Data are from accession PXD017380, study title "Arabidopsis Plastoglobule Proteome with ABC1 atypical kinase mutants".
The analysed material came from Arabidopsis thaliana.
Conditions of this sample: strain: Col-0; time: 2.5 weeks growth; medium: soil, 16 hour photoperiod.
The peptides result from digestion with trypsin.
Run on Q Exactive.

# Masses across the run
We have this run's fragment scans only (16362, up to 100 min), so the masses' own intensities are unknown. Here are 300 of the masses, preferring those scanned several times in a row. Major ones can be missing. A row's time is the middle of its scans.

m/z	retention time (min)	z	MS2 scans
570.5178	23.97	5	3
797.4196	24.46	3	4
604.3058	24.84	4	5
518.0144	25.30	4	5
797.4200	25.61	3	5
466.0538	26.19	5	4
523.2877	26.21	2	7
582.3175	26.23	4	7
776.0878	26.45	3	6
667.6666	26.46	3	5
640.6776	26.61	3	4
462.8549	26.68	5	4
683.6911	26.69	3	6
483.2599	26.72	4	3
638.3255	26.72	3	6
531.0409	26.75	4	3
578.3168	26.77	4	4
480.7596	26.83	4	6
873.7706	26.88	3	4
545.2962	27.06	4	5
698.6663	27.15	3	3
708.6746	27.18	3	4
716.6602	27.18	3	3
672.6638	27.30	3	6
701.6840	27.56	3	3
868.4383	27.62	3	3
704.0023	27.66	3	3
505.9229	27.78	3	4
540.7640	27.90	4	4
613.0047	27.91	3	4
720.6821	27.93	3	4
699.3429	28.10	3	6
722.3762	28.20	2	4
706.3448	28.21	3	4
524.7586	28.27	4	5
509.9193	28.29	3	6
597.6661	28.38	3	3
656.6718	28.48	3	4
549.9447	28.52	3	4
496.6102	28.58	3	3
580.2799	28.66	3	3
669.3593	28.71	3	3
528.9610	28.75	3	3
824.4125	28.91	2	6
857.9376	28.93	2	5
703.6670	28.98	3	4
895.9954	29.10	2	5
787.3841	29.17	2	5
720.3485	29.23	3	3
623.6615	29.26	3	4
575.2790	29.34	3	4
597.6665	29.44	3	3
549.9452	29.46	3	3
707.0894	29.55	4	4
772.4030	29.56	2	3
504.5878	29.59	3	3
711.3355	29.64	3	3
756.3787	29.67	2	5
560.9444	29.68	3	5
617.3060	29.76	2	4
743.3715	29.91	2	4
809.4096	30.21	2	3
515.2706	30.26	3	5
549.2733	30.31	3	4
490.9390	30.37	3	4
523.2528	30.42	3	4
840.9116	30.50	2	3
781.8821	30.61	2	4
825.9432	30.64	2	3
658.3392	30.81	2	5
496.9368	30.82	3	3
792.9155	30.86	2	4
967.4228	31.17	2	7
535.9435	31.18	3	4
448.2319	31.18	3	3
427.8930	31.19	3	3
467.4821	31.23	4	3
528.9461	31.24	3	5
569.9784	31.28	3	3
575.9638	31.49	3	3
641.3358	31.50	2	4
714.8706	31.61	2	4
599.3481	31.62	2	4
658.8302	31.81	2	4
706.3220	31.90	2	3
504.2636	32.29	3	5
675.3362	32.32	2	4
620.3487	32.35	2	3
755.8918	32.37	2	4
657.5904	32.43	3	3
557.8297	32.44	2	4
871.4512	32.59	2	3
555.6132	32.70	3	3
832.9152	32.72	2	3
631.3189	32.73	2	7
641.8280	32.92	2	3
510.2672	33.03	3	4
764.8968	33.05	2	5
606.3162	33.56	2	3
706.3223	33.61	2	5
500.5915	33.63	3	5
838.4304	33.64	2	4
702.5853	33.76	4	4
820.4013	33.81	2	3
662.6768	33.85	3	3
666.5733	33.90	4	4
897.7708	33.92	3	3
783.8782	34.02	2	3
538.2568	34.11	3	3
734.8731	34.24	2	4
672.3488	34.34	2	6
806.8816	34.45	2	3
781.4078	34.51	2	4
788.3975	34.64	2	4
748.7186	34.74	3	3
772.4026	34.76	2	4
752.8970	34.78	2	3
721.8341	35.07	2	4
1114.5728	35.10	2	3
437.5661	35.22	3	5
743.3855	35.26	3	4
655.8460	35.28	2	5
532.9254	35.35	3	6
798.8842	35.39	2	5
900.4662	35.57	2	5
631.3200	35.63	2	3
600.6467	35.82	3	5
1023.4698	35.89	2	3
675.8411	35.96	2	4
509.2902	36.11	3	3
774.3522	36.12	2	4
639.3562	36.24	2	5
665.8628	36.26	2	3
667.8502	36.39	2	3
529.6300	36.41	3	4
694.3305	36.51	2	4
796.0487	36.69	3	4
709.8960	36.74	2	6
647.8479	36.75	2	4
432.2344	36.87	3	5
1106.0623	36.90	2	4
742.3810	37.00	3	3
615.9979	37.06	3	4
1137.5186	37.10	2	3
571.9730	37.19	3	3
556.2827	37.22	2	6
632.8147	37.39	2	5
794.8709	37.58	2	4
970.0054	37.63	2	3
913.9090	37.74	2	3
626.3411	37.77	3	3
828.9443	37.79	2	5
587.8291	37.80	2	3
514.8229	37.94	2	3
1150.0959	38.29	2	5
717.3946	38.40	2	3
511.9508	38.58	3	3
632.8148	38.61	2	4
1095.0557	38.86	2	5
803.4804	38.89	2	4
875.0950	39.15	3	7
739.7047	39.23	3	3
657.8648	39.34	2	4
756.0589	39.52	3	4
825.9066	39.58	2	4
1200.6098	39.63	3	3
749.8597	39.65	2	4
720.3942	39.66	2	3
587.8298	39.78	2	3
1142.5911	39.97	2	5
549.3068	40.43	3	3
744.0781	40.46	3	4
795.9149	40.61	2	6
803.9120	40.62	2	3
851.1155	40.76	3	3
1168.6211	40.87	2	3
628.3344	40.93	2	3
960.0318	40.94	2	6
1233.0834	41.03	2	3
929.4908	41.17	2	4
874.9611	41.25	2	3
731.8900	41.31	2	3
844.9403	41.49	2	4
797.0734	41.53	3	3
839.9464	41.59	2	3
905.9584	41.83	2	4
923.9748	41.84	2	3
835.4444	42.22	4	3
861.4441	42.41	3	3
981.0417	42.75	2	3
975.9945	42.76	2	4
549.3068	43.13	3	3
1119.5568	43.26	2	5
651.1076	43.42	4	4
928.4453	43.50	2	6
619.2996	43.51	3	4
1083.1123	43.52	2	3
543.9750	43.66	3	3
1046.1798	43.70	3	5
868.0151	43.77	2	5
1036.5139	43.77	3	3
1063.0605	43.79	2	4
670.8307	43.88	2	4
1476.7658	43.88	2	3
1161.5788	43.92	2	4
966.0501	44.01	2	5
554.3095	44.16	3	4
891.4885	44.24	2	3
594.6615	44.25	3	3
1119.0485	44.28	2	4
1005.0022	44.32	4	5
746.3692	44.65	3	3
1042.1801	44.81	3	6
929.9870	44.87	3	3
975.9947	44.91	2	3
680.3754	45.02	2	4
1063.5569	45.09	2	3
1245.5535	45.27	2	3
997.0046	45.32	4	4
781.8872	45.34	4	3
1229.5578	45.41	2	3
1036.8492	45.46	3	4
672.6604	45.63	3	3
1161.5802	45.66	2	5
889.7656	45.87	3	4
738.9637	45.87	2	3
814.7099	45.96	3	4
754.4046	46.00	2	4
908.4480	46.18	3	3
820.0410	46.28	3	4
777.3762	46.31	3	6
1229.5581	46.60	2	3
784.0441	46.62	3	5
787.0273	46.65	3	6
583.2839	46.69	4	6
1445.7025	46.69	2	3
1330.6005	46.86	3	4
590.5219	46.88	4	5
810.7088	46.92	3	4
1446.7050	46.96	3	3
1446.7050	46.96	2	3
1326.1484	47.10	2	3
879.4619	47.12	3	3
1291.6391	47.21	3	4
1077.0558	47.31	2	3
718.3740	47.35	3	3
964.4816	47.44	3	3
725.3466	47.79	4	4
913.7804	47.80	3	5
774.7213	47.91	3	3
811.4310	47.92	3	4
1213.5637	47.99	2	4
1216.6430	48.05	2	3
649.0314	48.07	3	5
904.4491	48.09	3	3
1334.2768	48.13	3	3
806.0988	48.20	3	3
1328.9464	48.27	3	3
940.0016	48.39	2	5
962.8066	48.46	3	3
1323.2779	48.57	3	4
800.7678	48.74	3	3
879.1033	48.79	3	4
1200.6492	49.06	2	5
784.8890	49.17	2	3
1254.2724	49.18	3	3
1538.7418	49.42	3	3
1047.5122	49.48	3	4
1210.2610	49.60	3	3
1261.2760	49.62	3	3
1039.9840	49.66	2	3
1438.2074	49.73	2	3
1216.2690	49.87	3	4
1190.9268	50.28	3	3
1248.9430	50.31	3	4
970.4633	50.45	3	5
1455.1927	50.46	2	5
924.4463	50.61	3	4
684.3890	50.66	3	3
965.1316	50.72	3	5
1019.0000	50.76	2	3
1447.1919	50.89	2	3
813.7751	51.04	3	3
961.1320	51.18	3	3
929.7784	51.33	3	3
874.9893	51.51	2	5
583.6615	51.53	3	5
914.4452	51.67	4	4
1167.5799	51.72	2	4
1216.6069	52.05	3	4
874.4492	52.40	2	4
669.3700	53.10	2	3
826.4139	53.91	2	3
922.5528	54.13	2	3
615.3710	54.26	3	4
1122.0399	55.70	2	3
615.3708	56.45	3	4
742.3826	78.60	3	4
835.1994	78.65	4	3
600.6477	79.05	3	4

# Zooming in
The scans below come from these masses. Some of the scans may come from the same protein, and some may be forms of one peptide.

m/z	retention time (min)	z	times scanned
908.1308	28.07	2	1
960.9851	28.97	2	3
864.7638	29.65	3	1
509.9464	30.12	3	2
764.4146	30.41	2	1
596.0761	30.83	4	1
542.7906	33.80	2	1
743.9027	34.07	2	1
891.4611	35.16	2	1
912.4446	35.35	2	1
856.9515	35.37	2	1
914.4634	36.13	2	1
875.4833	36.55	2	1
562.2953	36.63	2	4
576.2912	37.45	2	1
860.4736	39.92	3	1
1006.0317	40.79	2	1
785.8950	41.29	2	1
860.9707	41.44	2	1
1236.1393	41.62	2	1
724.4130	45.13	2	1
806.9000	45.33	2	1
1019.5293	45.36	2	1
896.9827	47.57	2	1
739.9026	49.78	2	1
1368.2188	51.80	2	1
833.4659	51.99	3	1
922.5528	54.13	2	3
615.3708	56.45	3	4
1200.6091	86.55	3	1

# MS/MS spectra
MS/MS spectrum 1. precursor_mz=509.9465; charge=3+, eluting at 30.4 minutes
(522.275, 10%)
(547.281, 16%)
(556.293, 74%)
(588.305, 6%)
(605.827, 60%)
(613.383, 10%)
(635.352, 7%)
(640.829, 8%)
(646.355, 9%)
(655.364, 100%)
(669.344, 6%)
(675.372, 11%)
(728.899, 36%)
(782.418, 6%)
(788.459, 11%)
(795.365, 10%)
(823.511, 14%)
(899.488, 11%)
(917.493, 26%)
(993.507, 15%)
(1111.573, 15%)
Potential peptides:
  AFVVH[Carbamidomethyl]ELKDDLGK - likely
Protein: Superoxide dismutase [Cu-Zn] 2, chloroplastic (CSD2, O78310), if the peptide is right
Peak annotations:
(522.275, 10%) internal-VVH[Carbamidomethyl]E
(547.281, 16%) y5
(556.293, 74%) y9++
(588.305, 6%) ?
(605.827, 60%) y10++
(613.383, 10%) ?
(635.352, 7%) ?
(640.829, 8%) ?
(646.355, 9%) y11-H2O++
(655.364, 100%) y11++
(669.344, 6%) ?
(675.372, 11%) y6
(728.899, 36%) y12++
(782.418, 6%) ?
(788.459, 11%) y7
(795.365, 10%) ?
(823.511, 14%) ?
(899.488, 11%) y8-H2O
(917.493, 26%) y8
(993.507, 15%) ?
(1111.573, 15%) y9

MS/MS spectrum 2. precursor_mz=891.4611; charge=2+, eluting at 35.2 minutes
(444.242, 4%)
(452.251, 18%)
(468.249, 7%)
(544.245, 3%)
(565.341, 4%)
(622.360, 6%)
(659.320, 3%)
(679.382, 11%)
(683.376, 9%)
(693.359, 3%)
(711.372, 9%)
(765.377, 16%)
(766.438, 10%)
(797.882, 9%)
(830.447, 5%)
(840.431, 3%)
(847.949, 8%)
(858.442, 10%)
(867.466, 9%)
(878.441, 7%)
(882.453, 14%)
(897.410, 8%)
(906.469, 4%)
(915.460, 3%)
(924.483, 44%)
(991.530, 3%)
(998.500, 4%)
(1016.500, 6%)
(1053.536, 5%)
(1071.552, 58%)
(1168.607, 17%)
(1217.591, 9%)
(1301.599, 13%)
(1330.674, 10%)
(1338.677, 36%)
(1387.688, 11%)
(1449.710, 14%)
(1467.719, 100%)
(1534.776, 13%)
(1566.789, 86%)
Potential peptides:
  SKVED[Dehydrated]GIFGTSGGIGFTK - probable
Protein: Photosystem II 22 kDa protein, chloroplastic (PSBS, Q9XF91)
Peak annotations:
(444.242, 4%) b4
(452.251, 18%) y4
(468.249, 7%) ?
(544.245, 3%) ?
(565.341, 4%) y5
(622.360, 6%) y6
(659.320, 3%) ?
(679.382, 11%) y7
(683.376, 9%) a7
(693.359, 3%) b7-H2O
(711.372, 9%) b7
(765.377, 16%) ?
(766.438, 10%) ?
(797.882, 9%) ?
(830.447, 5%) a8
(840.431, 3%) b8-H2O
(847.949, 8%) y17++
(858.442, 10%) b8
(867.466, 9%) y9
(878.441, 7%) ?
(882.453, 14%) parent-H2O++
(897.410, 8%) ?
(906.469, 4%) y10-H2O
(915.460, 3%) b9
(924.483, 44%) y10
(991.530, 3%) ?
(998.500, 4%) b10-H2O
(1016.500, 6%) b10
(1053.536, 5%) y11-H2O
(1071.552, 58%) y11
(1168.607, 17%) ?
(1217.591, 9%) b13
(1301.599, 13%) ?
(1330.674, 10%) b14
(1338.677, 36%) y14
(1387.688, 11%) b15
(1449.710, 14%) y15-H2O
(1467.719, 100%) y15
(1534.776, 13%) b16
(1566.789, 86%) y16

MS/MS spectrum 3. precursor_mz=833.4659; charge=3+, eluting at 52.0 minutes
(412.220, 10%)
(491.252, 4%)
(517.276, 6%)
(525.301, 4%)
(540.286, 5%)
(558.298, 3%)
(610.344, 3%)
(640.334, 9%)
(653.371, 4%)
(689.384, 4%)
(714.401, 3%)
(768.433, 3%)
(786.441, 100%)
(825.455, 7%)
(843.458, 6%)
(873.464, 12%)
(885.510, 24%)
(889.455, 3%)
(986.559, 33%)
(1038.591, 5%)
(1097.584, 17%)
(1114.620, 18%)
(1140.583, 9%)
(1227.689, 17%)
Potential peptides:
  SQLGTALTALDSLLQTVPSQVLDK - probable
Protein: DUF7880 domain-containing protein (At2g26340, F4IUI9)
Peak annotations:
(412.220, 10%) internal-VPSQ
(491.252, 4%) ?
(517.276, 6%) ?
(525.301, 4%) ?
(540.286, 5%) b6-H2O
(558.298, 3%) b6
(610.344, 3%) ?
(640.334, 9%) internal-PSQVLD
(653.371, 4%) b7-H2O
(689.384, 4%) y6
(714.401, 3%) y13++
(768.433, 3%) y7-H2O
(786.441, 100%) y7
(825.455, 7%) b9-H2O
(843.458, 6%) b9
(873.464, 12%) ?
(885.510, 24%) y8
(889.455, 3%) ?
(986.559, 33%) y9
(1038.591, 5%) ?
(1097.584, 17%) y10-NH3
(1114.620, 18%) y10
(1140.583, 9%) b12-H2O
(1227.689, 17%) y11

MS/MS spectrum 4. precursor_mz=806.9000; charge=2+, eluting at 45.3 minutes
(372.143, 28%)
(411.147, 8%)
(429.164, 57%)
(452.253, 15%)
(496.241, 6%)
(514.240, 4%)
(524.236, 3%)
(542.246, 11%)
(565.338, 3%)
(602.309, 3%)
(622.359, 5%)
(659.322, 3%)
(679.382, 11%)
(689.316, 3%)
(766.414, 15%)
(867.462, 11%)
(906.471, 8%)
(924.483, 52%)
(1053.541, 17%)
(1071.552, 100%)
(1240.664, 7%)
Against scan 2, the neutral mass is about 169.12 Da lighter. Shared peaks include scan 2's y4, y5, y6, y7, y9, y10 and y11. Moved by the same mass: that scan's b7 to 542.246 (b5 here), b8 to 689.316 (b6 here).
Potential peptides:
  [Formyl]-VEDGIFGTSGGIGFTK - probable
Protein: Photosystem II 22 kDa protein, chloroplastic (PSBS, Q9XF91)
Peak annotations:
(372.143, 28%) b3
(411.147, 8%) ?
(429.164, 57%) b4
(452.253, 15%) y4
(496.241, 6%) ?
(514.240, 4%) ?
(524.236, 3%) b5-H2O
(542.246, 11%) b5
(565.338, 3%) y5
(602.309, 3%) ?
(622.359, 5%) y6
(659.322, 3%) ?
(679.382, 11%) y7
(689.316, 3%) b6
(766.414, 15%) y8
(867.462, 11%) y9
(906.471, 8%) y10-H2O
(924.483, 52%) y10
(1053.541, 17%) y11-H2O
(1071.552, 100%) y11
(1240.664, 7%) ?

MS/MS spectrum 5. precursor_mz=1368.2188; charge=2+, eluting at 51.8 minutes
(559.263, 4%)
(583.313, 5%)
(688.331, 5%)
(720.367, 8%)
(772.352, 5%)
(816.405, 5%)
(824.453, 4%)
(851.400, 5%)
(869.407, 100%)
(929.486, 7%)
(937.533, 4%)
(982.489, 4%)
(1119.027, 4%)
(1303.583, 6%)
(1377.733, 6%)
Potential peptides: no peptide assigned

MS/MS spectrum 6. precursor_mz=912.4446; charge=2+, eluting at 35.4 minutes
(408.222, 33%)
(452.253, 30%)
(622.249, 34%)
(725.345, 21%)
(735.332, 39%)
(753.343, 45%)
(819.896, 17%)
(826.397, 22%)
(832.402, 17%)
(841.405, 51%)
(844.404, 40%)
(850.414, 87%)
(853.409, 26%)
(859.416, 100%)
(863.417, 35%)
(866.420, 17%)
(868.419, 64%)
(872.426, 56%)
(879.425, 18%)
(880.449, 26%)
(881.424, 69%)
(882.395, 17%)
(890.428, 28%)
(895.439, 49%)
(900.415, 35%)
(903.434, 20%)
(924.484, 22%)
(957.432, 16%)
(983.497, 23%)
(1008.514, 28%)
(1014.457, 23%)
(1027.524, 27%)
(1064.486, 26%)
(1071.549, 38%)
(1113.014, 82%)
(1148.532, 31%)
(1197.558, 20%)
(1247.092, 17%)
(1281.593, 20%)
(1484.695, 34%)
Potential peptides:
  SKVEDGIFGTSGGIGFTK and an aluminium ion in place of three protons (+23.958 Da), position not fixed by the fragments - possible
Protein: Photosystem II 22 kDa protein, chloroplastic (PSBS, Q9XF91), if the peptide is right
Peak annotations:
(408.222, 33%) ?
(452.253, 30%) y4
(622.249, 34%) b6-H2O
(725.345, 21%) a7
(735.332, 39%) b7-H2O
(753.343, 45%) b7
(819.896, 17%) ?
(826.397, 22%) ?
(832.402, 17%) ?
(841.405, 51%) ?
(844.404, 40%) ?
(850.414, 87%) ?
(853.409, 26%) ?
(859.416, 100%) ?
(863.417, 35%) ?
(866.420, 17%) ?
(868.419, 64%) ?
(872.426, 56%) ?
(879.425, 18%) ?
(880.449, 26%) ?
(881.424, 69%) ?
(882.395, 17%) b8-H2O
(890.428, 28%) ?
(895.439, 49%) ?
(900.415, 35%) b8
(903.434, 20%) parent-H2O++
(924.484, 22%) y10
(957.432, 16%) b9
(983.497, 23%) ?
(1008.514, 28%) ?
(1014.457, 23%) ?
(1027.524, 27%) ?
(1064.486, 26%) ?
(1071.549, 38%) y11
(1113.014, 82%) ?
(1148.532, 31%) ?
(1197.558, 20%) ?
(1247.092, 17%) ?
(1281.593, 20%) ?
(1484.695, 34%) ?

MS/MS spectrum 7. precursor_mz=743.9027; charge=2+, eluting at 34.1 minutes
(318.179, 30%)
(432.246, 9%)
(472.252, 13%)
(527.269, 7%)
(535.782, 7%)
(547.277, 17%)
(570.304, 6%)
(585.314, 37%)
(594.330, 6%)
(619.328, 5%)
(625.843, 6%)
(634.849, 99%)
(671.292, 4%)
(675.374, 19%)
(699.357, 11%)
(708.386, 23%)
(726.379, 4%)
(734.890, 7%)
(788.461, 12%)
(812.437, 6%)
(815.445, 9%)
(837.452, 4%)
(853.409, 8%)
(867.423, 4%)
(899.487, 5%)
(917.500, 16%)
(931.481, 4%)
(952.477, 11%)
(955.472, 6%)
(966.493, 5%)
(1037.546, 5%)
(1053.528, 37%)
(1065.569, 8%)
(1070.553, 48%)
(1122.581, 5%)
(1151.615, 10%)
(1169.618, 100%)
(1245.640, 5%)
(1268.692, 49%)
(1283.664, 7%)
Potential peptides:
  AFVVH[Oxidation]ELKDDLGK - probable
Protein: Superoxide dismutase [Cu-Zn] 2, chloroplastic (CSD2, O78310)
Peak annotations:
(318.179, 30%) b3
(432.246, 9%) y4
(472.252, 13%) ?
(527.269, 7%) y9-NH3++
(535.782, 7%) y9++
(547.277, 17%) y5
(570.304, 6%) b5
(585.314, 37%) y10++
(594.330, 6%) ?
(619.328, 5%) ?
(625.843, 6%) y11-H2O++
(634.849, 99%) y11++
(671.292, 4%) ?
(675.374, 19%) y6
(699.357, 11%) b6
(708.386, 23%) y12++
(726.379, 4%) ?
(734.890, 7%) parent-H2O++
(788.461, 12%) y7
(812.437, 6%) b7
(815.445, 9%) ?
(837.452, 4%) ?
(853.409, 8%) ?
(867.423, 4%) ?
(899.487, 5%) y8-H2O
(917.500, 16%) y8
(931.481, 4%) ?
(952.477, 11%) ?
(955.472, 6%) ?
(966.493, 5%) ?
(1037.546, 5%) b9-H2O
(1053.528, 37%) y9-NH3
(1065.569, 8%) ?
(1070.553, 48%) y9
(1122.581, 5%) ?
(1151.615, 10%) y10-H2O
(1169.618, 100%) y10
(1245.640, 5%) ?
(1268.692, 49%) y11
(1283.664, 7%) b11

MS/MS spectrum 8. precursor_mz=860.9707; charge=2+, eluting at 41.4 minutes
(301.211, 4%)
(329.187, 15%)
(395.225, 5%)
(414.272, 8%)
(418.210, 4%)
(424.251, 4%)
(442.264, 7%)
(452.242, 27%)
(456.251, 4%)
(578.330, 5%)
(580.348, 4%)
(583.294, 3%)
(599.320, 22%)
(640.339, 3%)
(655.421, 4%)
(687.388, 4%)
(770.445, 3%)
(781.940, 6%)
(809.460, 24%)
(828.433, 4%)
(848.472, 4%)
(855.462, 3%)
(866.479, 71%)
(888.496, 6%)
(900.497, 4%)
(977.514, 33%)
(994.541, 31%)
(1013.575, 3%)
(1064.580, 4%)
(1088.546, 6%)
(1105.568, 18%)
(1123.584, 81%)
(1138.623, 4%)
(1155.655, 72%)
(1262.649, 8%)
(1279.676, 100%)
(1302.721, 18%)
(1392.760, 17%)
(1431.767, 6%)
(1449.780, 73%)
Potential peptides:
  SALGLK[Formyl]EQGPLFGFTK - probable
Protein: Photosystem II 22 kDa protein, chloroplastic (PSBS, Q9XF91)
Peak annotations:
(301.211, 4%) ?
(329.187, 15%) b4
(395.225, 5%) y3
(414.272, 8%) a5
(418.210, 4%) ?
(424.251, 4%) b5-H2O
(442.264, 7%) b5
(452.242, 27%) ?
(456.251, 4%) internal-GLK[Formyl]E
(578.330, 5%) ?
(580.348, 4%) b6-H2O
(583.294, 3%) ?
(599.320, 22%) y5
(640.339, 3%) y11++
(655.421, 4%) ?
(687.388, 4%) ?
(770.445, 3%) ?
(781.940, 6%) y14++
(809.460, 24%) y7
(828.433, 4%) ?
(848.472, 4%) y8-H2O
(855.462, 3%) b8
(866.479, 71%) y8
(888.496, 6%) ?
(900.497, 4%) ?
(977.514, 33%) y9-NH3
(994.541, 31%) y9
(1013.575, 3%) ?
(1064.580, 4%) ?
(1088.546, 6%) ?
(1105.568, 18%) y10-H2O
(1123.584, 81%) y10
(1138.623, 4%) ?
(1155.655, 72%) ?
(1262.649, 8%) y11-NH3
(1279.676, 100%) y11
(1302.721, 18%) ?
(1392.760, 17%) y12
(1431.767, 6%) y13-H2O
(1449.780, 73%) y13

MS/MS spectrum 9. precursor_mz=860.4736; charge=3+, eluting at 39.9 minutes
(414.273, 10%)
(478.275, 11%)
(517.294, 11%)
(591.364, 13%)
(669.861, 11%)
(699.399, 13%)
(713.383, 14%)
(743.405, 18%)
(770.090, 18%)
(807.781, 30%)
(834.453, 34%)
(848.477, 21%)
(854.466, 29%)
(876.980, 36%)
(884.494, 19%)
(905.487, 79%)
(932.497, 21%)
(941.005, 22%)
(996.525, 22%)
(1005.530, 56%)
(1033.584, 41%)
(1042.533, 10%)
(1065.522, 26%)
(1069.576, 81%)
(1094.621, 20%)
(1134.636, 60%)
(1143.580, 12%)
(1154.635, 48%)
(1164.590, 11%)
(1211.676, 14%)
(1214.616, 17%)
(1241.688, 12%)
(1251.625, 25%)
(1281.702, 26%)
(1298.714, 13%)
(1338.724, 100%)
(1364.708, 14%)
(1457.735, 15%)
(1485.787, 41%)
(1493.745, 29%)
Potential peptides:
  SALGLKEQGPLFGFTKANELFVGR - confident
Protein: Photosystem II 22 kDa protein, chloroplastic (PSBS, Q9XF91)
Peak annotations:
(414.273, 10%) ?
(478.275, 11%) y4
(517.294, 11%) y9++
(591.364, 13%) y5
(669.861, 11%) y12++
(699.399, 13%) b7
(713.383, 14%) ?
(743.405, 18%) y13++
(770.090, 18%) y21+++
(807.781, 30%) y22+++
(834.453, 34%) y7
(848.477, 21%) y15++
(854.466, 29%) parent-H2O+++
(876.980, 36%) y16++
(884.494, 19%) b9
(905.487, 79%) y8
(932.497, 21%) y17-NH3++
(941.005, 22%) y17++
(996.525, 22%) y18-H2O++
(1005.530, 56%) y18++
(1033.584, 41%) y9
(1042.533, 10%) ?
(1065.522, 26%) ?
(1069.576, 81%) y19++
(1094.621, 20%) b11
(1134.636, 60%) y10
(1143.580, 12%) ?
(1154.635, 48%) y21++
(1164.590, 11%) ?
(1211.676, 14%) ?
(1214.616, 17%) ?
(1241.688, 12%) b12
(1251.625, 25%) ?
(1281.702, 26%) y11
(1298.714, 13%) b13
(1338.724, 100%) y12
(1364.708, 14%) ?
(1457.735, 15%) ?
(1485.787, 41%) y13
(1493.745, 29%) ?

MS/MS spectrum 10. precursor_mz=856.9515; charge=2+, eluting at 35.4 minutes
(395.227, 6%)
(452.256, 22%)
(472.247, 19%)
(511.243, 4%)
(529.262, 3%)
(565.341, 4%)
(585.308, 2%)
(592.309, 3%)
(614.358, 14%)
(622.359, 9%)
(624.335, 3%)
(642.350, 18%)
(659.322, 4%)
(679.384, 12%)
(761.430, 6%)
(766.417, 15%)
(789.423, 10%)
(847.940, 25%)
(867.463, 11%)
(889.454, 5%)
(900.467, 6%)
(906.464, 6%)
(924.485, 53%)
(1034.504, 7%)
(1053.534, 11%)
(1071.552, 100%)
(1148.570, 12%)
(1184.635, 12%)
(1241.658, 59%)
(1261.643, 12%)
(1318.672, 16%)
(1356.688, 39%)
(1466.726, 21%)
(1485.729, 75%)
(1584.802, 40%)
Relative to scan 2, this peptide measures about 69.02 Da lighter. Shared peaks include scan 2's y4, y5, y6, y7, y9, y10 and y11. Moved by the same mass: that scan's b7 to 642.350 (b6 here), b8 to 789.423 (b7 here), b13 to 1148.570 (b12 here), b14 to 1261.643 (b13 here), b15 to 1318.672 (b14 here).
Potential peptides:
  KVEDGIFGTSGGIGFTK - confident
Protein: Photosystem II 22 kDa protein, chloroplastic (PSBS, Q9XF91)
Peak annotations:
(395.227, 6%) y3
(452.256, 22%) y4
(472.247, 19%) b4
(511.243, 4%) ?
(529.262, 3%) b5
(565.341, 4%) y5
(585.308, 2%) ?
(592.309, 3%) ?
(614.358, 14%) a6
(622.359, 9%) y6
(624.335, 3%) b6-H2O
(642.350, 18%) b6
(659.322, 4%) ?
(679.384, 12%) y7
(761.430, 6%) ?
(766.417, 15%) y8
(789.423, 10%) b7
(847.940, 25%) parent-H2O++
(867.463, 11%) y9
(889.454, 5%) ?
(900.467, 6%) ?
(906.464, 6%) y10-H2O
(924.485, 53%) y10
(1034.504, 7%) b10
(1053.534, 11%) y11-H2O
(1071.552, 100%) y11
(1148.570, 12%) b12
(1184.635, 12%) y12
(1241.658, 59%) y13
(1261.643, 12%) b13
(1318.672, 16%) b14
(1356.688, 39%) y14
(1466.726, 21%) ?
(1485.729, 75%) y15
(1584.802, 40%) y16

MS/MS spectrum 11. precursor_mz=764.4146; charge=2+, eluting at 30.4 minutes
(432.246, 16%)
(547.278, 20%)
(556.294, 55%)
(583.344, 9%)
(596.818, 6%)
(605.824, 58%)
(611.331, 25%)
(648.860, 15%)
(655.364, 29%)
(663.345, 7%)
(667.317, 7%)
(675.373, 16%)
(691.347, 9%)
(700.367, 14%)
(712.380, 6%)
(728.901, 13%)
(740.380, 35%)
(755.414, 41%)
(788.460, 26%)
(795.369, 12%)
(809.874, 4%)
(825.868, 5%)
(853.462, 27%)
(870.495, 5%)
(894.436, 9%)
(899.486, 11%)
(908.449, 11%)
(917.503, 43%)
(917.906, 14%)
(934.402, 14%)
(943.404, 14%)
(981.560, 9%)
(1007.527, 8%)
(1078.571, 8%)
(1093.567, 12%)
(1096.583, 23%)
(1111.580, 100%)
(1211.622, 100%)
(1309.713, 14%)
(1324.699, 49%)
Relative to scan 7, the neutral mass is about 41.02 Da heavier. Shared peaks include that scan's y4, y5, y6, y7 and y8. Shifted by that mass: scan 7's b5 to 611.331, b6 to 740.380, b7 to 853.462, b11 to 1324.699, y9 to 1111.580.
Potential peptides:
  AFVVH[Carbamidomethyl]ELKDDLGK - probable
Protein: Superoxide dismutase [Cu-Zn] 2, chloroplastic (CSD2, O78310)
Peak annotations:
(432.246, 16%) y4
(547.278, 20%) y5
(556.294, 55%) y9++
(583.344, 9%) ?
(596.818, 6%) y10-H2O++
(605.824, 58%) y10++
(611.331, 25%) b5
(648.860, 15%) ?
(655.364, 29%) y11++
(663.345, 7%) ?
(667.317, 7%) ?
(675.373, 16%) y6
(691.347, 9%) ?
(700.367, 14%) ?
(712.380, 6%) a6
(728.901, 13%) y12++
(740.380, 35%) b6
(755.414, 41%) parent-H2O++
(788.460, 26%) y7
(795.369, 12%) ?
(809.874, 4%) ?
(825.868, 5%) ?
(853.462, 27%) b7
(870.495, 5%) ?
(894.436, 9%) ?
(899.486, 11%) y8-H2O
(908.449, 11%) ?
(917.503, 43%) y8
(917.906, 14%) ?
(934.402, 14%) ?
(943.404, 14%) ?
(981.560, 9%) b8
(1007.527, 8%) ?
(1078.571, 8%) b9-H2O
(1093.567, 12%) y9-H2O
(1096.583, 23%) b9
(1111.580, 100%) y9
(1211.622, 100%) b10
(1309.713, 14%) y11
(1324.699, 49%) b11

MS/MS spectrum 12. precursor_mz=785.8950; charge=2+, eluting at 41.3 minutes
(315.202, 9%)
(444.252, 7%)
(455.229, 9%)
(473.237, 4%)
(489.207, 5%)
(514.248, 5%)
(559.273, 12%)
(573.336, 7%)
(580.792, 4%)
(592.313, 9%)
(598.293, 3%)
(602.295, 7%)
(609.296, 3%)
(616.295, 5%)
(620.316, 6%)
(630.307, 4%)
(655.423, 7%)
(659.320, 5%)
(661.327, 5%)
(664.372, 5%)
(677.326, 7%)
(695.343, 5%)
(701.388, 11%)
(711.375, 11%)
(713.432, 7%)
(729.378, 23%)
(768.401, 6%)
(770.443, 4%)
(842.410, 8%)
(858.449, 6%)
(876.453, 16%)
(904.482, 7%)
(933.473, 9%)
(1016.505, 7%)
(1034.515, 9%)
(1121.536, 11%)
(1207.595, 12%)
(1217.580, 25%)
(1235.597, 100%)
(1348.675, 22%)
Potential peptides:
  SKVEDGIFGTSGGIGF - confident
Protein: Photosystem II 22 kDa protein, chloroplastic (PSBS, Q9XF91)
Peak annotations:
(315.202, 9%) b3
(444.252, 7%) b4
(455.229, 9%) ?
(473.237, 4%) ?
(489.207, 5%) ?
(514.248, 5%) ?
(559.273, 12%) b5
(573.336, 7%) ?
(580.792, 4%) b12-H2O++
(592.313, 9%) ?
(598.293, 3%) b6-H2O
(602.295, 7%) ?
(609.296, 3%) b13-H2O++
(616.295, 5%) b6
(620.316, 6%) y7-H2O
(630.307, 4%) ?
(655.423, 7%) ?
(659.320, 5%) ?
(661.327, 5%) ?
(664.372, 5%) ?
(677.326, 7%) y8-H2O
(695.343, 5%) y8
(701.388, 11%) a7
(711.375, 11%) b7-H2O
(713.432, 7%) ?
(729.378, 23%) b7
(768.401, 6%) ?
(770.443, 4%) ?
(842.410, 8%) y9
(858.449, 6%) b8-H2O
(876.453, 16%) b8
(904.482, 7%) ?
(933.473, 9%) b9
(1016.505, 7%) b10-H2O
(1034.515, 9%) b10
(1121.536, 11%) b11
(1207.595, 12%) a13
(1217.580, 25%) b13-H2O
(1235.597, 100%) b13
(1348.675, 22%) b14

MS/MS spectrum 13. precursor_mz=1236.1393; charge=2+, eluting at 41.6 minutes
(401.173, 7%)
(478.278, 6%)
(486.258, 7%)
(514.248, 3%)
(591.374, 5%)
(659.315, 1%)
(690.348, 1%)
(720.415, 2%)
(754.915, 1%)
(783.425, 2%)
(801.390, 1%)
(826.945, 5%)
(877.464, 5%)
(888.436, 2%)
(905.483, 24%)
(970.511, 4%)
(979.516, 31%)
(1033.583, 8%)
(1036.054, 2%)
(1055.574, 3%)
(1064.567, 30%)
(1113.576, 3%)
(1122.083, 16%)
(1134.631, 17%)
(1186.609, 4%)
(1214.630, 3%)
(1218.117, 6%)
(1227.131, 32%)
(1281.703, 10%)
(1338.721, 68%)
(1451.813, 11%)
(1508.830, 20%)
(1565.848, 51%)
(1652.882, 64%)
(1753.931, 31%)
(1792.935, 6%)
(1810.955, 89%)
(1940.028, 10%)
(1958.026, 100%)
Potential peptides:
  VEDGIFGTSGGIGFTKANELFVGR - confident
Protein: Photosystem II 22 kDa protein, chloroplastic (PSBS, Q9XF91)
Peak annotations:
(401.173, 7%) b4
(478.278, 6%) y4
(486.258, 7%) a5
(514.248, 3%) b5
(591.374, 5%) ?
(659.315, 1%) ?
(690.348, 1%) ?
(720.415, 2%) y6
(754.915, 1%) y14++
(783.425, 2%) y15++
(801.390, 1%) b8-H2O
(826.945, 5%) y16++
(877.464, 5%) y17++
(888.436, 2%) ?
(905.483, 24%) y8
(970.511, 4%) y19-H2O++
(979.516, 31%) y19++
(1033.583, 8%) y9
(1036.054, 2%) y20++
(1055.574, 3%) y21-H2O++
(1064.567, 30%) y21++
(1113.576, 3%) y22-NH3++
(1122.083, 16%) y22++
(1134.631, 17%) y10
(1186.609, 4%) y23++
(1214.630, 3%) ?
(1218.117, 6%) ?
(1227.131, 32%) parent-H2O++
(1281.703, 10%) y11
(1338.721, 68%) y12
(1451.813, 11%) y13
(1508.830, 20%) y14
(1565.848, 51%) y15
(1652.882, 64%) y16
(1753.931, 31%) y17
(1792.935, 6%) y18-H2O
(1810.955, 89%) y18
(1940.028, 10%) y19-H2O
(1958.026, 100%) y19

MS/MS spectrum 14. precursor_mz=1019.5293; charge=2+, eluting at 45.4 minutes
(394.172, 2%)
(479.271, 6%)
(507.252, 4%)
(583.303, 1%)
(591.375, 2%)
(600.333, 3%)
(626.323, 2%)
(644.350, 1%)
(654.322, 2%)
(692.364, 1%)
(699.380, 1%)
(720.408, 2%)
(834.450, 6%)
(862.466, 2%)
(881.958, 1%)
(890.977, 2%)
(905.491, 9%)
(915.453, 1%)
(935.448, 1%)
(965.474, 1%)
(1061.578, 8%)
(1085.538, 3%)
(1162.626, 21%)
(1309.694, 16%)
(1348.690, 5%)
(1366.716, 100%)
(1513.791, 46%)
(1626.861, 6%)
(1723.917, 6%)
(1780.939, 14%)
Potential peptides:
  EQGPLFGFTK[Formyl]ANELFVGR - probable
Protein: Photosystem II 22 kDa protein, chloroplastic (PSBS, Q9XF91)
Peak annotations:
(394.172, 2%) b4-H2O
(479.271, 6%) ?
(507.252, 4%) ?
(583.303, 1%) ?
(591.375, 2%) ?
(600.333, 3%) ?
(626.323, 2%) ?
(644.350, 1%) ?
(654.322, 2%) b6-H2O
(692.364, 1%) ?
(699.380, 1%) ?
(720.408, 2%) y6
(834.450, 6%) y7
(862.466, 2%) y15++
(881.958, 1%) ?
(890.977, 2%) y16++
(905.491, 9%) y8
(915.453, 1%) ?
(935.448, 1%) ?
(965.474, 1%) ?
(1061.578, 8%) y9
(1085.538, 3%) ?
(1162.626, 21%) y10
(1309.694, 16%) y11
(1348.690, 5%) ?
(1366.716, 100%) y12
(1513.791, 46%) y13
(1626.861, 6%) y14
(1723.917, 6%) y15
(1780.939, 14%) y16

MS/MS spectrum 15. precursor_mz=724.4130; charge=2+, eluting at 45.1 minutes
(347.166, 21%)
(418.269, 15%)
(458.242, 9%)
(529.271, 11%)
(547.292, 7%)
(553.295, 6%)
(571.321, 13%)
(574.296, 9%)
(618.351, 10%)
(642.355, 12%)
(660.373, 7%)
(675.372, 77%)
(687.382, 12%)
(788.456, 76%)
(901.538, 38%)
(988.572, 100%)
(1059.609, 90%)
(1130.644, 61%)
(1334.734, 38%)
Potential peptides:
  IGFAASLLGEALTGK - confident
Protein: Photosystem II 22 kDa protein, chloroplastic (PSBS, Q9XF91)
Peak annotations:
(347.166, 21%) ?
(418.269, 15%) y4
(458.242, 9%) ?
(529.271, 11%) b6-H2O
(547.292, 7%) b6
(553.295, 6%) ?
(571.321, 13%) ?
(574.296, 9%) ?
(618.351, 10%) y6
(642.355, 12%) b7-H2O
(660.373, 7%) b7
(675.372, 77%) y7
(687.382, 12%) ?
(788.456, 76%) y8
(901.538, 38%) y9
(988.572, 100%) y10
(1059.609, 90%) y11
(1130.644, 61%) y12
(1334.734, 38%) y14

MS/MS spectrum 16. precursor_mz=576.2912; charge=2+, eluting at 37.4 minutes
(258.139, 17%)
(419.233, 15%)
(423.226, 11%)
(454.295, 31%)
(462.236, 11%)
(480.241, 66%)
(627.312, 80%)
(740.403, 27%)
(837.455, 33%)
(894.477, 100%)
Relative to scan 14, this peptide measures about 886.48 Da lighter. Shifted by that mass, divided by the ion's charge: that scan's y11 to 423.226 (y3 here), y13 to 627.312 (y5 here), y15 to 837.455 (y7 here), y15++ to 419.233 (y7++ here), y16 to 894.477 (y8 here).
Potential peptides:
  EQGPLFGFT[Formyl]K - probable
Protein: Photosystem II 22 kDa protein, chloroplastic (PSBS, Q9XF91)
Peak annotations:
(258.139, 17%) ?
(419.233, 15%) y7++
(423.226, 11%) y3
(454.295, 31%) ?
(462.236, 11%) y4-H2O
(480.241, 66%) ?
(627.312, 80%) y5
(740.403, 27%) y6
(837.455, 33%) y7
(894.477, 100%) y8

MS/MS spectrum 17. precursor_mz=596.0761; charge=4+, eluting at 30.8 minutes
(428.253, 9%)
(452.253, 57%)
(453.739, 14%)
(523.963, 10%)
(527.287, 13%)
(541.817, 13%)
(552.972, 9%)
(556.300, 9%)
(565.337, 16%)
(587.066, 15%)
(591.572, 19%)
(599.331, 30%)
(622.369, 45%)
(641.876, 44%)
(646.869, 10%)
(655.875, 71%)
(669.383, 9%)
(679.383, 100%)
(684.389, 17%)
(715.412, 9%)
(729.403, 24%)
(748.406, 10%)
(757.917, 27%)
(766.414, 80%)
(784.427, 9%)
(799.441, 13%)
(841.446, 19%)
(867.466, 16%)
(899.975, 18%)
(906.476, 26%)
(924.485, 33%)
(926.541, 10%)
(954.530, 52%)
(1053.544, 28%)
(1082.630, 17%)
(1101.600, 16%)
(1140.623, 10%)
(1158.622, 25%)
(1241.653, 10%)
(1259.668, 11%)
Compared with scan 10, the neutral mass is about 668.39 Da heavier. The peaks in common include scan 10's y4, y5, y7, y8, y9, y10 and y13. Moved by the same mass: that scan's b4 to 1140.623 (b10 here).
Potential peptides:
  VEKPKSKVEDGIFGTSGGIGFTK - probable
Protein: Photosystem II 22 kDa protein, chloroplastic (PSBS, Q9XF91)
Peak annotations:
(428.253, 9%) ?
(452.253, 57%) y4
(453.739, 14%) y10-H2O++
(523.963, 10%) ?
(527.287, 13%) ?
(541.817, 13%) ?
(552.972, 9%) ?
(556.300, 9%) ?
(565.337, 16%) y5
(587.066, 15%) ?
(591.572, 19%) parent-H2O++++
(599.331, 30%) b11++
(622.369, 45%) ?
(641.876, 44%) ?
(646.869, 10%) b12-H2O++
(655.875, 71%) b12++
(669.383, 9%) ?
(679.383, 100%) y7
(684.389, 17%) ?
(715.412, 9%) ?
(729.403, 24%) b13++
(748.406, 10%) y8-H2O
(757.917, 27%) b14++
(766.414, 80%) y8
(784.427, 9%) ?
(799.441, 13%) b15-H2O++
(841.446, 19%) ?
(867.466, 16%) y9
(899.975, 18%) b18-H2O++
(906.476, 26%) y10-H2O
(924.485, 33%) y10
(926.541, 10%) ?
(954.530, 52%) ?
(1053.544, 28%) y11-H2O
(1082.630, 17%) ?
(1101.600, 16%) ?
(1140.623, 10%) b10
(1158.622, 25%) ?
(1241.653, 10%) y13
(1259.668, 11%) ?

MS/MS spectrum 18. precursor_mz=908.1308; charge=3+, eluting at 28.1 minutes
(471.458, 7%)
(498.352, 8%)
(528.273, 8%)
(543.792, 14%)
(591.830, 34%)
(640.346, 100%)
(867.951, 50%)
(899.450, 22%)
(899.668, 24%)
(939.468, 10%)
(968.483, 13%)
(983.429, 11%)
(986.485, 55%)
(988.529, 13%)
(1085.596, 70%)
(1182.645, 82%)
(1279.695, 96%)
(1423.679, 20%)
Potential peptides:
  AEDIDKNISPPSSSPPPPSAEEVTKK selected as M+2 - possible
Protein: hypothetical protein (AT9943_LOCUS7823, A0A7G2EE86), if the peptide is right
Peak annotations:
(471.458, 7%) ?
(498.352, 8%) ?
(528.273, 8%) ?
(543.792, 14%) ?
(591.830, 34%) y11++
(640.346, 100%) y12++
(867.951, 50%) y17++
(899.450, 22%) b8
(899.668, 24%) ?
(939.468, 10%) ?
(968.483, 13%) b9-H2O
(983.429, 11%) ?
(986.485, 55%) b9
(988.529, 13%) y9
(1085.596, 70%) y10
(1182.645, 82%) y11
(1279.695, 96%) y12
(1423.679, 20%) b14-H2O

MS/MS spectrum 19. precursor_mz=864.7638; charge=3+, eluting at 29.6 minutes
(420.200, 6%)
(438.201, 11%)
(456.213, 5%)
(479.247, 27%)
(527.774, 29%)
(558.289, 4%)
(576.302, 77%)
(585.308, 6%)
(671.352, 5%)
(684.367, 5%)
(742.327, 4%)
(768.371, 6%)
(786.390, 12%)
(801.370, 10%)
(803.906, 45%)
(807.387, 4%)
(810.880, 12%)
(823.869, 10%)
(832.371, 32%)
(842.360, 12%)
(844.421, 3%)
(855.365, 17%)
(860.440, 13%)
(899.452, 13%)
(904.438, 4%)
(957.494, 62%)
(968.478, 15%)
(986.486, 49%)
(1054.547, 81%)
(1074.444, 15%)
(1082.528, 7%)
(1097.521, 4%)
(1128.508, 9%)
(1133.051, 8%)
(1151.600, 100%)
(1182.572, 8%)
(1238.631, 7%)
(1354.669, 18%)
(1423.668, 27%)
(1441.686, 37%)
Potential peptides:
  AEDIDKNISPPSSSPPPPSAEEVTK - probable
Protein: hypothetical protein (AT9943_LOCUS7823, A0A7G2EE86)
Peak annotations:
(420.200, 6%) ?
(438.201, 11%) ?
(456.213, 5%) internal-PPSSS
(479.247, 27%) y9++
(527.774, 29%) y10++
(558.289, 4%) ?
(576.302, 77%) y11++
(585.308, 6%) ?
(671.352, 5%) ?
(684.367, 5%) ?
(742.327, 4%) ?
(768.371, 6%) ?
(786.390, 12%) ?
(801.370, 10%) ?
(803.906, 45%) y16++
(807.387, 4%) ?
(810.880, 12%) ?
(823.869, 10%) ?
(832.371, 32%) ?
(842.360, 12%) ?
(844.421, 3%) ?
(855.365, 17%) ?
(860.440, 13%) y8
(899.452, 13%) b8
(904.438, 4%) ?
(957.494, 62%) y9
(968.478, 15%) b9-H2O
(986.486, 49%) b9
(1054.547, 81%) y10
(1074.444, 15%) ?
(1082.528, 7%) ?
(1097.521, 4%) ?
(1128.508, 9%) ?
(1133.051, 8%) ?
(1151.600, 100%) y11
(1182.572, 8%) ?
(1238.631, 7%) y12
(1354.669, 18%) ?
(1423.668, 27%) b14-H2O
(1441.686, 37%) b14

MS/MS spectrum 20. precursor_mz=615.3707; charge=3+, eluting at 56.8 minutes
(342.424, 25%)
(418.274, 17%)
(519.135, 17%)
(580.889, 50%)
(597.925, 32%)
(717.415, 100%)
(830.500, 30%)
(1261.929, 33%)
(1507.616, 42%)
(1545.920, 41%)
Potential peptides:
  LAQLGIAFSLIGEIITGK - possible
Protein: Photosystem II 22 kDa protein, chloroplastic (PSBS, Q9XF91), if the peptide is right
Peak annotations:
(342.424, 25%) ?
(418.274, 17%) y4
(519.135, 17%) ?
(580.889, 50%) ?
(597.925, 32%) ?
(717.415, 100%) y7
(830.500, 30%) y8
(1261.929, 33%) ?
(1507.616, 42%) ?
(1545.920, 41%) ?

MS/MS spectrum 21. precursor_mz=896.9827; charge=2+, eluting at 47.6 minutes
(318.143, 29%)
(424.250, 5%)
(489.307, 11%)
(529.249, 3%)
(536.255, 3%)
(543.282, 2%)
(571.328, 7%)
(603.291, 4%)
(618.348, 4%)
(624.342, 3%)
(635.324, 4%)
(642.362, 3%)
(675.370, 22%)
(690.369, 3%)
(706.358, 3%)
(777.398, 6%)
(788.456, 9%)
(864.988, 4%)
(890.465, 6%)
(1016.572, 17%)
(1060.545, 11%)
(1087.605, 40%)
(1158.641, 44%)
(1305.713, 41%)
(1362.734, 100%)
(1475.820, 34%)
Relative to scan 15, the neutral mass is about 345.14 Da heavier. Shared peaks include that scan's y6, y7 and y8.
Potential peptides:
  VAM[Oxidation]IGFAAS[Formyl]LLGEALTGK - probable
Protein: Photosystem II 22 kDa protein, chloroplastic (PSBS, Q9XF91)
Peak annotations:
(318.143, 29%) ?
(424.250, 5%) ?
(489.307, 11%) y5
(529.249, 3%) ?
(536.255, 3%) ?
(543.282, 2%) ?
(571.328, 7%) b6-CH4SO
(603.291, 4%) ?
(618.348, 4%) y6
(624.342, 3%) ?
(635.324, 4%) b6
(642.362, 3%) b7-CH4SO
(675.370, 22%) y7
(690.369, 3%) ?
(706.358, 3%) b7
(777.398, 6%) b8
(788.456, 9%) y8
(864.988, 4%) parent-CH4SO++
(890.465, 6%) ?
(1016.572, 17%) y10
(1060.545, 11%) ?
(1087.605, 40%) y11
(1158.641, 44%) y12
(1305.713, 41%) y13
(1362.734, 100%) y14
(1475.820, 34%) y15

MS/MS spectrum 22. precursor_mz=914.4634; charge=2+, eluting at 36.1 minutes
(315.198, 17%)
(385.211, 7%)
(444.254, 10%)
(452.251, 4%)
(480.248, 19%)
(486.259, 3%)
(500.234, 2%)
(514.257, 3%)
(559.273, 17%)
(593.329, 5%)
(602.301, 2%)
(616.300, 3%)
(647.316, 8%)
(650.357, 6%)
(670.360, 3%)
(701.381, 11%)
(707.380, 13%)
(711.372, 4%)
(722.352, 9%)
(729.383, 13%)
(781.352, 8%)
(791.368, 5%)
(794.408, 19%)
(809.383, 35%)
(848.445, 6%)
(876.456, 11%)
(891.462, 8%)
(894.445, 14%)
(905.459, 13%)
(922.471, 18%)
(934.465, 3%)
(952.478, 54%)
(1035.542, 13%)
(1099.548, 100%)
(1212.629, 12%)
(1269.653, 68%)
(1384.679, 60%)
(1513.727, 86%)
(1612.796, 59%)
Against scan 2, this peptide measures about 46.00 Da heavier. Moved by the same mass: that scan's y14 to 1384.679, y15 to 1513.727, y16 to 1612.796.
Potential peptides:
  SKVEDGIFGTSGGIGFT[Formyl]K - probable
Protein: Photosystem II 22 kDa protein, chloroplastic (PSBS, Q9XF91)
Peak annotations:
(315.198, 17%) ?
(385.211, 7%) ?
(444.254, 10%) b4
(452.251, 4%) ?
(480.248, 19%) y4
(486.259, 3%) ?
(500.234, 2%) ?
(514.257, 3%) ?
(559.273, 17%) b5
(593.329, 5%) y5
(602.301, 2%) ?
(616.300, 3%) b6
(647.316, 8%) ?
(650.357, 6%) y6
(670.360, 3%) ?
(701.381, 11%) ?
(707.380, 13%) y7
(711.372, 4%) b7-H2O
(722.352, 9%) ?
(729.383, 13%) b7
(781.352, 8%) ?
(791.368, 5%) ?
(794.408, 19%) y8
(809.383, 35%) ?
(848.445, 6%) ?
(876.456, 11%) b8
(891.462, 8%) ?
(894.445, 14%) ?
(905.459, 13%) parent-H2O++
(922.471, 18%) ?
(934.465, 3%) y10-H2O
(952.478, 54%) y10
(1035.542, 13%) ?
(1099.548, 100%) y11
(1212.629, 12%) y12
(1269.653, 68%) y13
(1384.679, 60%) y14
(1513.727, 86%) y15
(1612.796, 59%) y16

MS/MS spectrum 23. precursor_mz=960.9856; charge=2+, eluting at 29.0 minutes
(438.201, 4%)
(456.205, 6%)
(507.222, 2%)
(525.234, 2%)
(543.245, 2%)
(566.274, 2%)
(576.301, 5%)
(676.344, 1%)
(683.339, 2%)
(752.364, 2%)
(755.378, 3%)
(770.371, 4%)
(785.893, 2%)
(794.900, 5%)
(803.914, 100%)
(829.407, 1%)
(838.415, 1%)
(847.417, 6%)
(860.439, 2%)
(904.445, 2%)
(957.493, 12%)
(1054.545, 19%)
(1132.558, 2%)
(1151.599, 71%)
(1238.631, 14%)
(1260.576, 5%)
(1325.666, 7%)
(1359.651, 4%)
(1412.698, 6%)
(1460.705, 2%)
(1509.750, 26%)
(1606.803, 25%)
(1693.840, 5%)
Relative to scan 19, the neutral mass is about 671.31 Da lighter. Shared peaks include scan 19's y8, y9, y10, y11, y11++ and y12. Shifted by that mass: scan 19's b14 to 770.371 (b8 here).
Potential peptides:
  NISPPSSSPPPPSAEEVTK - confident
Protein: hypothetical protein (AT9943_LOCUS7823, A0A7G2EE86)
Peak annotations:
(438.201, 4%) ?
(456.205, 6%) ?
(507.222, 2%) ?
(525.234, 2%) ?
(543.245, 2%) ?
(566.274, 2%) ?
(576.301, 5%) y11++
(676.344, 1%) ?
(683.339, 2%) b7
(752.364, 2%) b8-H2O
(755.378, 3%) y15++
(770.371, 4%) b8
(785.893, 2%) ?
(794.900, 5%) y16-H2O++
(803.914, 100%) ?
(829.407, 1%) ?
(838.415, 1%) y17-H2O++
(847.417, 6%) y17++
(860.439, 2%) y8
(904.445, 2%) ?
(957.493, 12%) y9
(1054.545, 19%) y10
(1132.558, 2%) ?
(1151.599, 71%) y11
(1238.631, 14%) y12
(1260.576, 5%) ?
(1325.666, 7%) y13
(1359.651, 4%) ?
(1412.698, 6%) y14
(1460.705, 2%) ?
(1509.750, 26%) y15
(1606.803, 25%) y16
(1693.840, 5%) y17

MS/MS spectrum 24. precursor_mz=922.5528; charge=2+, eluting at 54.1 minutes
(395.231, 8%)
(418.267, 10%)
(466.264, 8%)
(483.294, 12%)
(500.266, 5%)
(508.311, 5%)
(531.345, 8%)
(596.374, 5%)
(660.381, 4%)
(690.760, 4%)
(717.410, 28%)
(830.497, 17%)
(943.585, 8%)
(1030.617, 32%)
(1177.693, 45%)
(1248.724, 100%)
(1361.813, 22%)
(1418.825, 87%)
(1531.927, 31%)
Potential peptides:
  LAQLGIAFSLIGEIITGK - confident
Protein: Photosystem II 22 kDa protein, chloroplastic (PSBS, Q9XF91)
Peak annotations:
(395.231, 8%) ?
(418.267, 10%) y4
(466.264, 8%) b5-NH3
(483.294, 12%) b5
(500.266, 5%) ?
(508.311, 5%) ?
(531.345, 8%) y5
(596.374, 5%) b6
(660.381, 4%) y6
(690.760, 4%) ?
(717.410, 28%) y7
(830.497, 17%) y8
(943.585, 8%) y9
(1030.617, 32%) y10
(1177.693, 45%) y11
(1248.724, 100%) y12
(1361.813, 22%) y13
(1418.825, 87%) y14
(1531.927, 31%) y15

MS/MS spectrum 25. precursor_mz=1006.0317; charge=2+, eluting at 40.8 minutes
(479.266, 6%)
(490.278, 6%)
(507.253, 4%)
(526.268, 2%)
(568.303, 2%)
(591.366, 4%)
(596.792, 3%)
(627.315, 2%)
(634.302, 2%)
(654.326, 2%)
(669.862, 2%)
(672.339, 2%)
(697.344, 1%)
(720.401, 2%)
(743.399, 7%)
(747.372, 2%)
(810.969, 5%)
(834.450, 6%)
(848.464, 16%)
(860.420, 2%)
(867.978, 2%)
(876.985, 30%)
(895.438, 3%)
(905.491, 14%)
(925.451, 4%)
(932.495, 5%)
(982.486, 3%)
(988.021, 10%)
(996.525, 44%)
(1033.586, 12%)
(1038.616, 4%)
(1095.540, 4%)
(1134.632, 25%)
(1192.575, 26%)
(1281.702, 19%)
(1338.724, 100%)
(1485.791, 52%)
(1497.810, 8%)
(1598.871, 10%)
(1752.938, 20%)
Potential peptides:
  EQGPLFGFTKANELFVGR selected as M+1 - confident
Protein: Photosystem II 22 kDa protein, chloroplastic (PSBS, Q9XF91)
Peak annotations:
(479.266, 6%) ?
(490.278, 6%) ?
(507.253, 4%) b5-H2O
(526.268, 2%) ?
(568.303, 2%) ?
(591.366, 4%) y5
(596.792, 3%) ?
(627.315, 2%) ?
(634.302, 2%) ?
(654.326, 2%) b6-H2O
(669.862, 2%) y12++
(672.339, 2%) b6
(697.344, 1%) ?
(720.401, 2%) y6
(743.399, 7%) y13++
(747.372, 2%) ?
(810.969, 5%) ?
(834.450, 6%) y7
(848.464, 16%) y15++
(860.420, 2%) ?
(867.978, 2%) y16-H2O++
(876.985, 30%) y16++
(895.438, 3%) ?
(905.491, 14%) y8
(925.451, 4%) ?
(932.495, 5%) y17-NH3++
(982.486, 3%) ?
(988.021, 10%) ?
(996.525, 44%) parent-H2O++
(1033.586, 12%) y9
(1038.616, 4%) ?
(1095.540, 4%) ?
(1134.632, 25%) y10
(1192.575, 26%) ?
(1281.702, 19%) y11
(1338.724, 100%) y12
(1485.791, 52%) y13
(1497.810, 8%) ?
(1598.871, 10%) y14
(1752.938, 20%) y16

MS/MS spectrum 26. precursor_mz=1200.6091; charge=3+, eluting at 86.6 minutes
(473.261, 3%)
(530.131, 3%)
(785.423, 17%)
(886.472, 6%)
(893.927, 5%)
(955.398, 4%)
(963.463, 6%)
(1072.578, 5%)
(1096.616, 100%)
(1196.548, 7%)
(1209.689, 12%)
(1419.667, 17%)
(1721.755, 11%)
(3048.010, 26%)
Potential peptides:
  HAGDLGNINANADGVAETTIVDNQIPLTGPNSVVGR - possible
Protein: Superoxide dismutase [Cu-Zn] 2, chloroplastic (CSD2, O78310), if the peptide is right
Peak annotations:
(473.261, 3%) ?
(530.131, 3%) ?
(785.423, 17%) y8
(886.472, 6%) y9
(893.927, 5%) ?
(955.398, 4%) ?
(963.463, 6%) b10
(1072.578, 5%) ?
(1096.616, 100%) y11
(1196.548, 7%) ?
(1209.689, 12%) y12
(1419.667, 17%) b15
(1721.755, 11%) ?
(3048.010, 26%) ?

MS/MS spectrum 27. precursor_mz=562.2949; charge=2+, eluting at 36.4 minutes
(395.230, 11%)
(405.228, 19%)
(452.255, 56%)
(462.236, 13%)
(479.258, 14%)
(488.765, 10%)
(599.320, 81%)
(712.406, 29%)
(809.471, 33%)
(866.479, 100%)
Against scan 16, the neutral mass is about 27.99 Da lighter. Moved by the same mass, divided by the ion's charge: that scan's y3 to 395.230, y5 to 599.320, y6 to 712.406, y7++ to 405.228, y8 to 866.479.
Potential peptides:
  EQGPLFGFTK - confident
Protein: Photosystem II 22 kDa protein, chloroplastic (PSBS, Q9XF91)
Peak annotations:
(395.230, 11%) y3
(405.228, 19%) y7++
(452.255, 56%) y4
(462.236, 13%) ?
(479.258, 14%) ?
(488.765, 10%) y9-H2O++
(599.320, 81%) y5
(712.406, 29%) y6
(809.471, 33%) ?
(866.479, 100%) y8

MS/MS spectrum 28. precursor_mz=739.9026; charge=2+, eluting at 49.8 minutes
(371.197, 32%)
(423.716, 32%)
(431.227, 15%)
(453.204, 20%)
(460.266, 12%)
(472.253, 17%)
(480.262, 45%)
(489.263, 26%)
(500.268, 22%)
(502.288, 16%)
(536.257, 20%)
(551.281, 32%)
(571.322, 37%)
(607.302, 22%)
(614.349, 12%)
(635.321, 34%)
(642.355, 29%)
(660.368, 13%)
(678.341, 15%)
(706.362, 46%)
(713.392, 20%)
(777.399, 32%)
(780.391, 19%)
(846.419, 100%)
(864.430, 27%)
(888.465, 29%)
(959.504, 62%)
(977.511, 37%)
Compared with scan 21, the neutral mass is about 314.16 Da lighter. Shared peaks include that scan's b6, b7 and b8.
Potential peptides:
  VAM[Oxidation]IGFAASLLGEAL - probable
Protein: Photosystem II 22 kDa protein, chloroplastic (PSBS, Q9XF91)
Peak annotations:
(371.197, 32%) y4-H2O
(423.716, 32%) ?
(431.227, 15%) b4
(453.204, 20%) ?
(460.266, 12%) ?
(472.253, 17%) ?
(480.262, 45%) ?
(489.263, 26%) ?
(500.268, 22%) ?
(502.288, 16%) y5
(536.257, 20%) ?
(551.281, 32%) ?
(571.322, 37%) b6-CH4SO
(607.302, 22%) ?
(614.349, 12%) ?
(635.321, 34%) b6
(642.355, 29%) ?
(660.368, 13%) ?
(678.341, 15%) ?
(706.362, 46%) b7
(713.392, 20%) ?
(777.399, 32%) b8
(780.391, 19%) ?
(846.419, 100%) b9-H2O
(864.430, 27%) b9
(888.465, 29%) ?
(959.504, 62%) b10-H2O
(977.511, 37%) b10

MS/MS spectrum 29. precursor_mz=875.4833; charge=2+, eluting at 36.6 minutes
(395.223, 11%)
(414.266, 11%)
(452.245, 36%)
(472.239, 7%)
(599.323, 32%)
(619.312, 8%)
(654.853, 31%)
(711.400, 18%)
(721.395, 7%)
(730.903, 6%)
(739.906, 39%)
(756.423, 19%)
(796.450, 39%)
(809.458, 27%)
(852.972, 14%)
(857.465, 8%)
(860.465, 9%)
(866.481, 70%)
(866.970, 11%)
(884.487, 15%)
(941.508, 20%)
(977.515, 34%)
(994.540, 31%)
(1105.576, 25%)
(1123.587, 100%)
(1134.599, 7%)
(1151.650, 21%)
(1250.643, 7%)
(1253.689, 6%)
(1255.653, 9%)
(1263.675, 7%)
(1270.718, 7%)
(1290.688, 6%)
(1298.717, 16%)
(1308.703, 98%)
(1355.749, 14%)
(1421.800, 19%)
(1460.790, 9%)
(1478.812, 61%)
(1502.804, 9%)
Compared with scan 8, this peptide measures about 29.03 Da heavier. Recurring here: scan 8's y5, y7, y8, y9 and y10. Shifted by that mass, divided by the ion's charge: that scan's b8 to 884.487, y11 to 1308.703, y11++ to 654.853, y12 to 1421.800, y13 to 1478.812.
Potential peptides:
  SALGLK[Carbamidomethyl]EQGPLFGFTK - probable
Protein: Photosystem II 22 kDa protein, chloroplastic (PSBS, Q9XF91)
Peak annotations:
(395.223, 11%) ?
(414.266, 11%) ?
(452.245, 36%) ?
(472.239, 7%) ?
(599.323, 32%) y5
(619.312, 8%) ?
(654.853, 31%) y11++
(711.400, 18%) y12++
(721.395, 7%) ?
(730.903, 6%) y13-H2O++
(739.906, 39%) y13++
(756.423, 19%) b7
(796.450, 39%) y14++
(809.458, 27%) y7
(852.972, 14%) ?
(857.465, 8%) ?
(860.465, 9%) ?
(866.481, 70%) y8
(866.970, 11%) parent-NH3++
(884.487, 15%) b8
(941.508, 20%) b9
(977.515, 34%) y9-NH3
(994.540, 31%) y9
(1105.576, 25%) y10-H2O
(1123.587, 100%) y10
(1134.599, 7%) ?
(1151.650, 21%) b11
(1250.643, 7%) ?
(1253.689, 6%) ?
(1255.653, 9%) ?
(1263.675, 7%) ?
(1270.718, 7%) a12
(1290.688, 6%) y11-H2O
(1298.717, 16%) b12
(1308.703, 98%) y11
(1355.749, 14%) b13
(1421.800, 19%) y12
(1460.790, 9%) y13-H2O
(1478.812, 61%) y13
(1502.804, 9%) b14

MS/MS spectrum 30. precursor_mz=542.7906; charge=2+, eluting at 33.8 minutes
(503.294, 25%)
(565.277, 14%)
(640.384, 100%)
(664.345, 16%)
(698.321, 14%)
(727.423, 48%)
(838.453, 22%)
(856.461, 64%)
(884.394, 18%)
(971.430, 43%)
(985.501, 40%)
Potential peptides:
  VEESPPWLK - confident
Protein: Protein CHAPERONE-LIKE PROTEIN OF POR1, chloroplastic (CPP1, Q9FN50)
Peak annotations:
(503.294, 25%) ?
(565.277, 14%) ?
(640.384, 100%) y5
(664.345, 16%) ?
(698.321, 14%) ?
(727.423, 48%) y6
(838.453, 22%) y7-H2O
(856.461, 64%) y7
(884.394, 18%) ?
(971.430, 43%) ?
(985.501, 40%) y8

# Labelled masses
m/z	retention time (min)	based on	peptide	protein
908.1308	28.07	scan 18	AEDIDKNISPPSSSPPPPSAEEVTKK selected as M+2 (uncertain)	hypothetical protein (A0A7G2EE86), if the peptide is right
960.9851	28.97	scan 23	NISPPSSSPPPPSAEEVTK	hypothetical protein (A0A7G2EE86)
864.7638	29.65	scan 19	AEDIDKNISPPSSSPPPPSAEEVTK	hypothetical protein (A0A7G2EE86)
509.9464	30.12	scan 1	AFVVH[Carbamidomethyl]ELKDDLGK (uncertain)	CSD2, if the peptide is right
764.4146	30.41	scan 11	AFVVH[Carbamidomethyl]ELKDDLGK	CSD2
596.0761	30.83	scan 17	VEKPKSKVEDGIFGTSGGIGFTK	PSBS
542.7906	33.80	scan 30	VEESPPWLK	CPP1
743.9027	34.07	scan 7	AFVVH[Oxidation]ELKDDLGK	CSD2
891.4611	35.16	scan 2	SKVED[Dehydrated]GIFGTSGGIGFTK	PSBS
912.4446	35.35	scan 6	SKVEDGIFGTSGGIGFTK with an aluminium ion in place of three protons (+23.958 Da) (unlocalised) (only a guess)	PSBS, if the peptide is right
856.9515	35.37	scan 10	KVEDGIFGTSGGIGFTK	PSBS
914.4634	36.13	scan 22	SKVEDGIFGTSGGIGFT[Formyl]K	PSBS
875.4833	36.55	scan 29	SALGLK[Carbamidomethyl]EQGPLFGFTK	PSBS
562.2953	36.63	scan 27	EQGPLFGFTK	PSBS
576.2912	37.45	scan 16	EQGPLFGFT[Formyl]K	PSBS
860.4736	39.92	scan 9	SALGLKEQGPLFGFTKANELFVGR	PSBS
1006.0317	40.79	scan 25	EQGPLFGFTKANELFVGR selected as M+1	PSBS
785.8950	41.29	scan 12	SKVEDGIFGTSGGIGF	PSBS
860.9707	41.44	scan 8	SALGLK[Formyl]EQGPLFGFTK	PSBS
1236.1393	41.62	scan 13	VEDGIFGTSGGIGFTKANELFVGR	PSBS
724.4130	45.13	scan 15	IGFAASLLGEALTGK	PSBS
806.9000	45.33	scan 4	[Formyl]-VEDGIFGTSGGIGFTK	PSBS
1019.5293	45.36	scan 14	EQGPLFGFTK[Formyl]ANELFVGR	PSBS
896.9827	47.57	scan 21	VAM[Oxidation]IGFAAS[Formyl]LLGEALTGK	PSBS
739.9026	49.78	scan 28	VAM[Oxidation]IGFAASLLGEAL	PSBS
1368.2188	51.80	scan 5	unknown	-
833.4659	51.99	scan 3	SQLGTALTALDSLLQTVPSQVLDK	DUF7880 domain-containing protein (F4IUI9)
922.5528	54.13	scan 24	LAQLGIAFSLIGEIITGK	PSBS
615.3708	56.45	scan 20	LAQLGIAFSLIGEIITGK (uncertain)	PSBS, if the peptide is right
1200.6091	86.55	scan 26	HAGDLGNINANADGVAETTIVDNQIPLTGPNSVVGR (uncertain)	CSD2, if the peptide is right

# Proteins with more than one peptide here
- Scans 2, 4, 8, 9, 10, 12, 13, 14, 15, 16, 17, 21, 22, 24, 25, 27, 28 and 29: 14 peptides of Photosystem II 22 kDa protein, chloroplastic (PSBS, Q9XF91). These scans cover residues 65-113 and 176-217 of its 265 residues. Scans 6 and 20 may belong here too.
- Scans 19 and 23: 2 peptides of hypothetical protein (AT9943_LOCUS7823, A0A7G2EE86). These scans cover residues 45-69 of its 891 residues. Scan 18 may belong here too.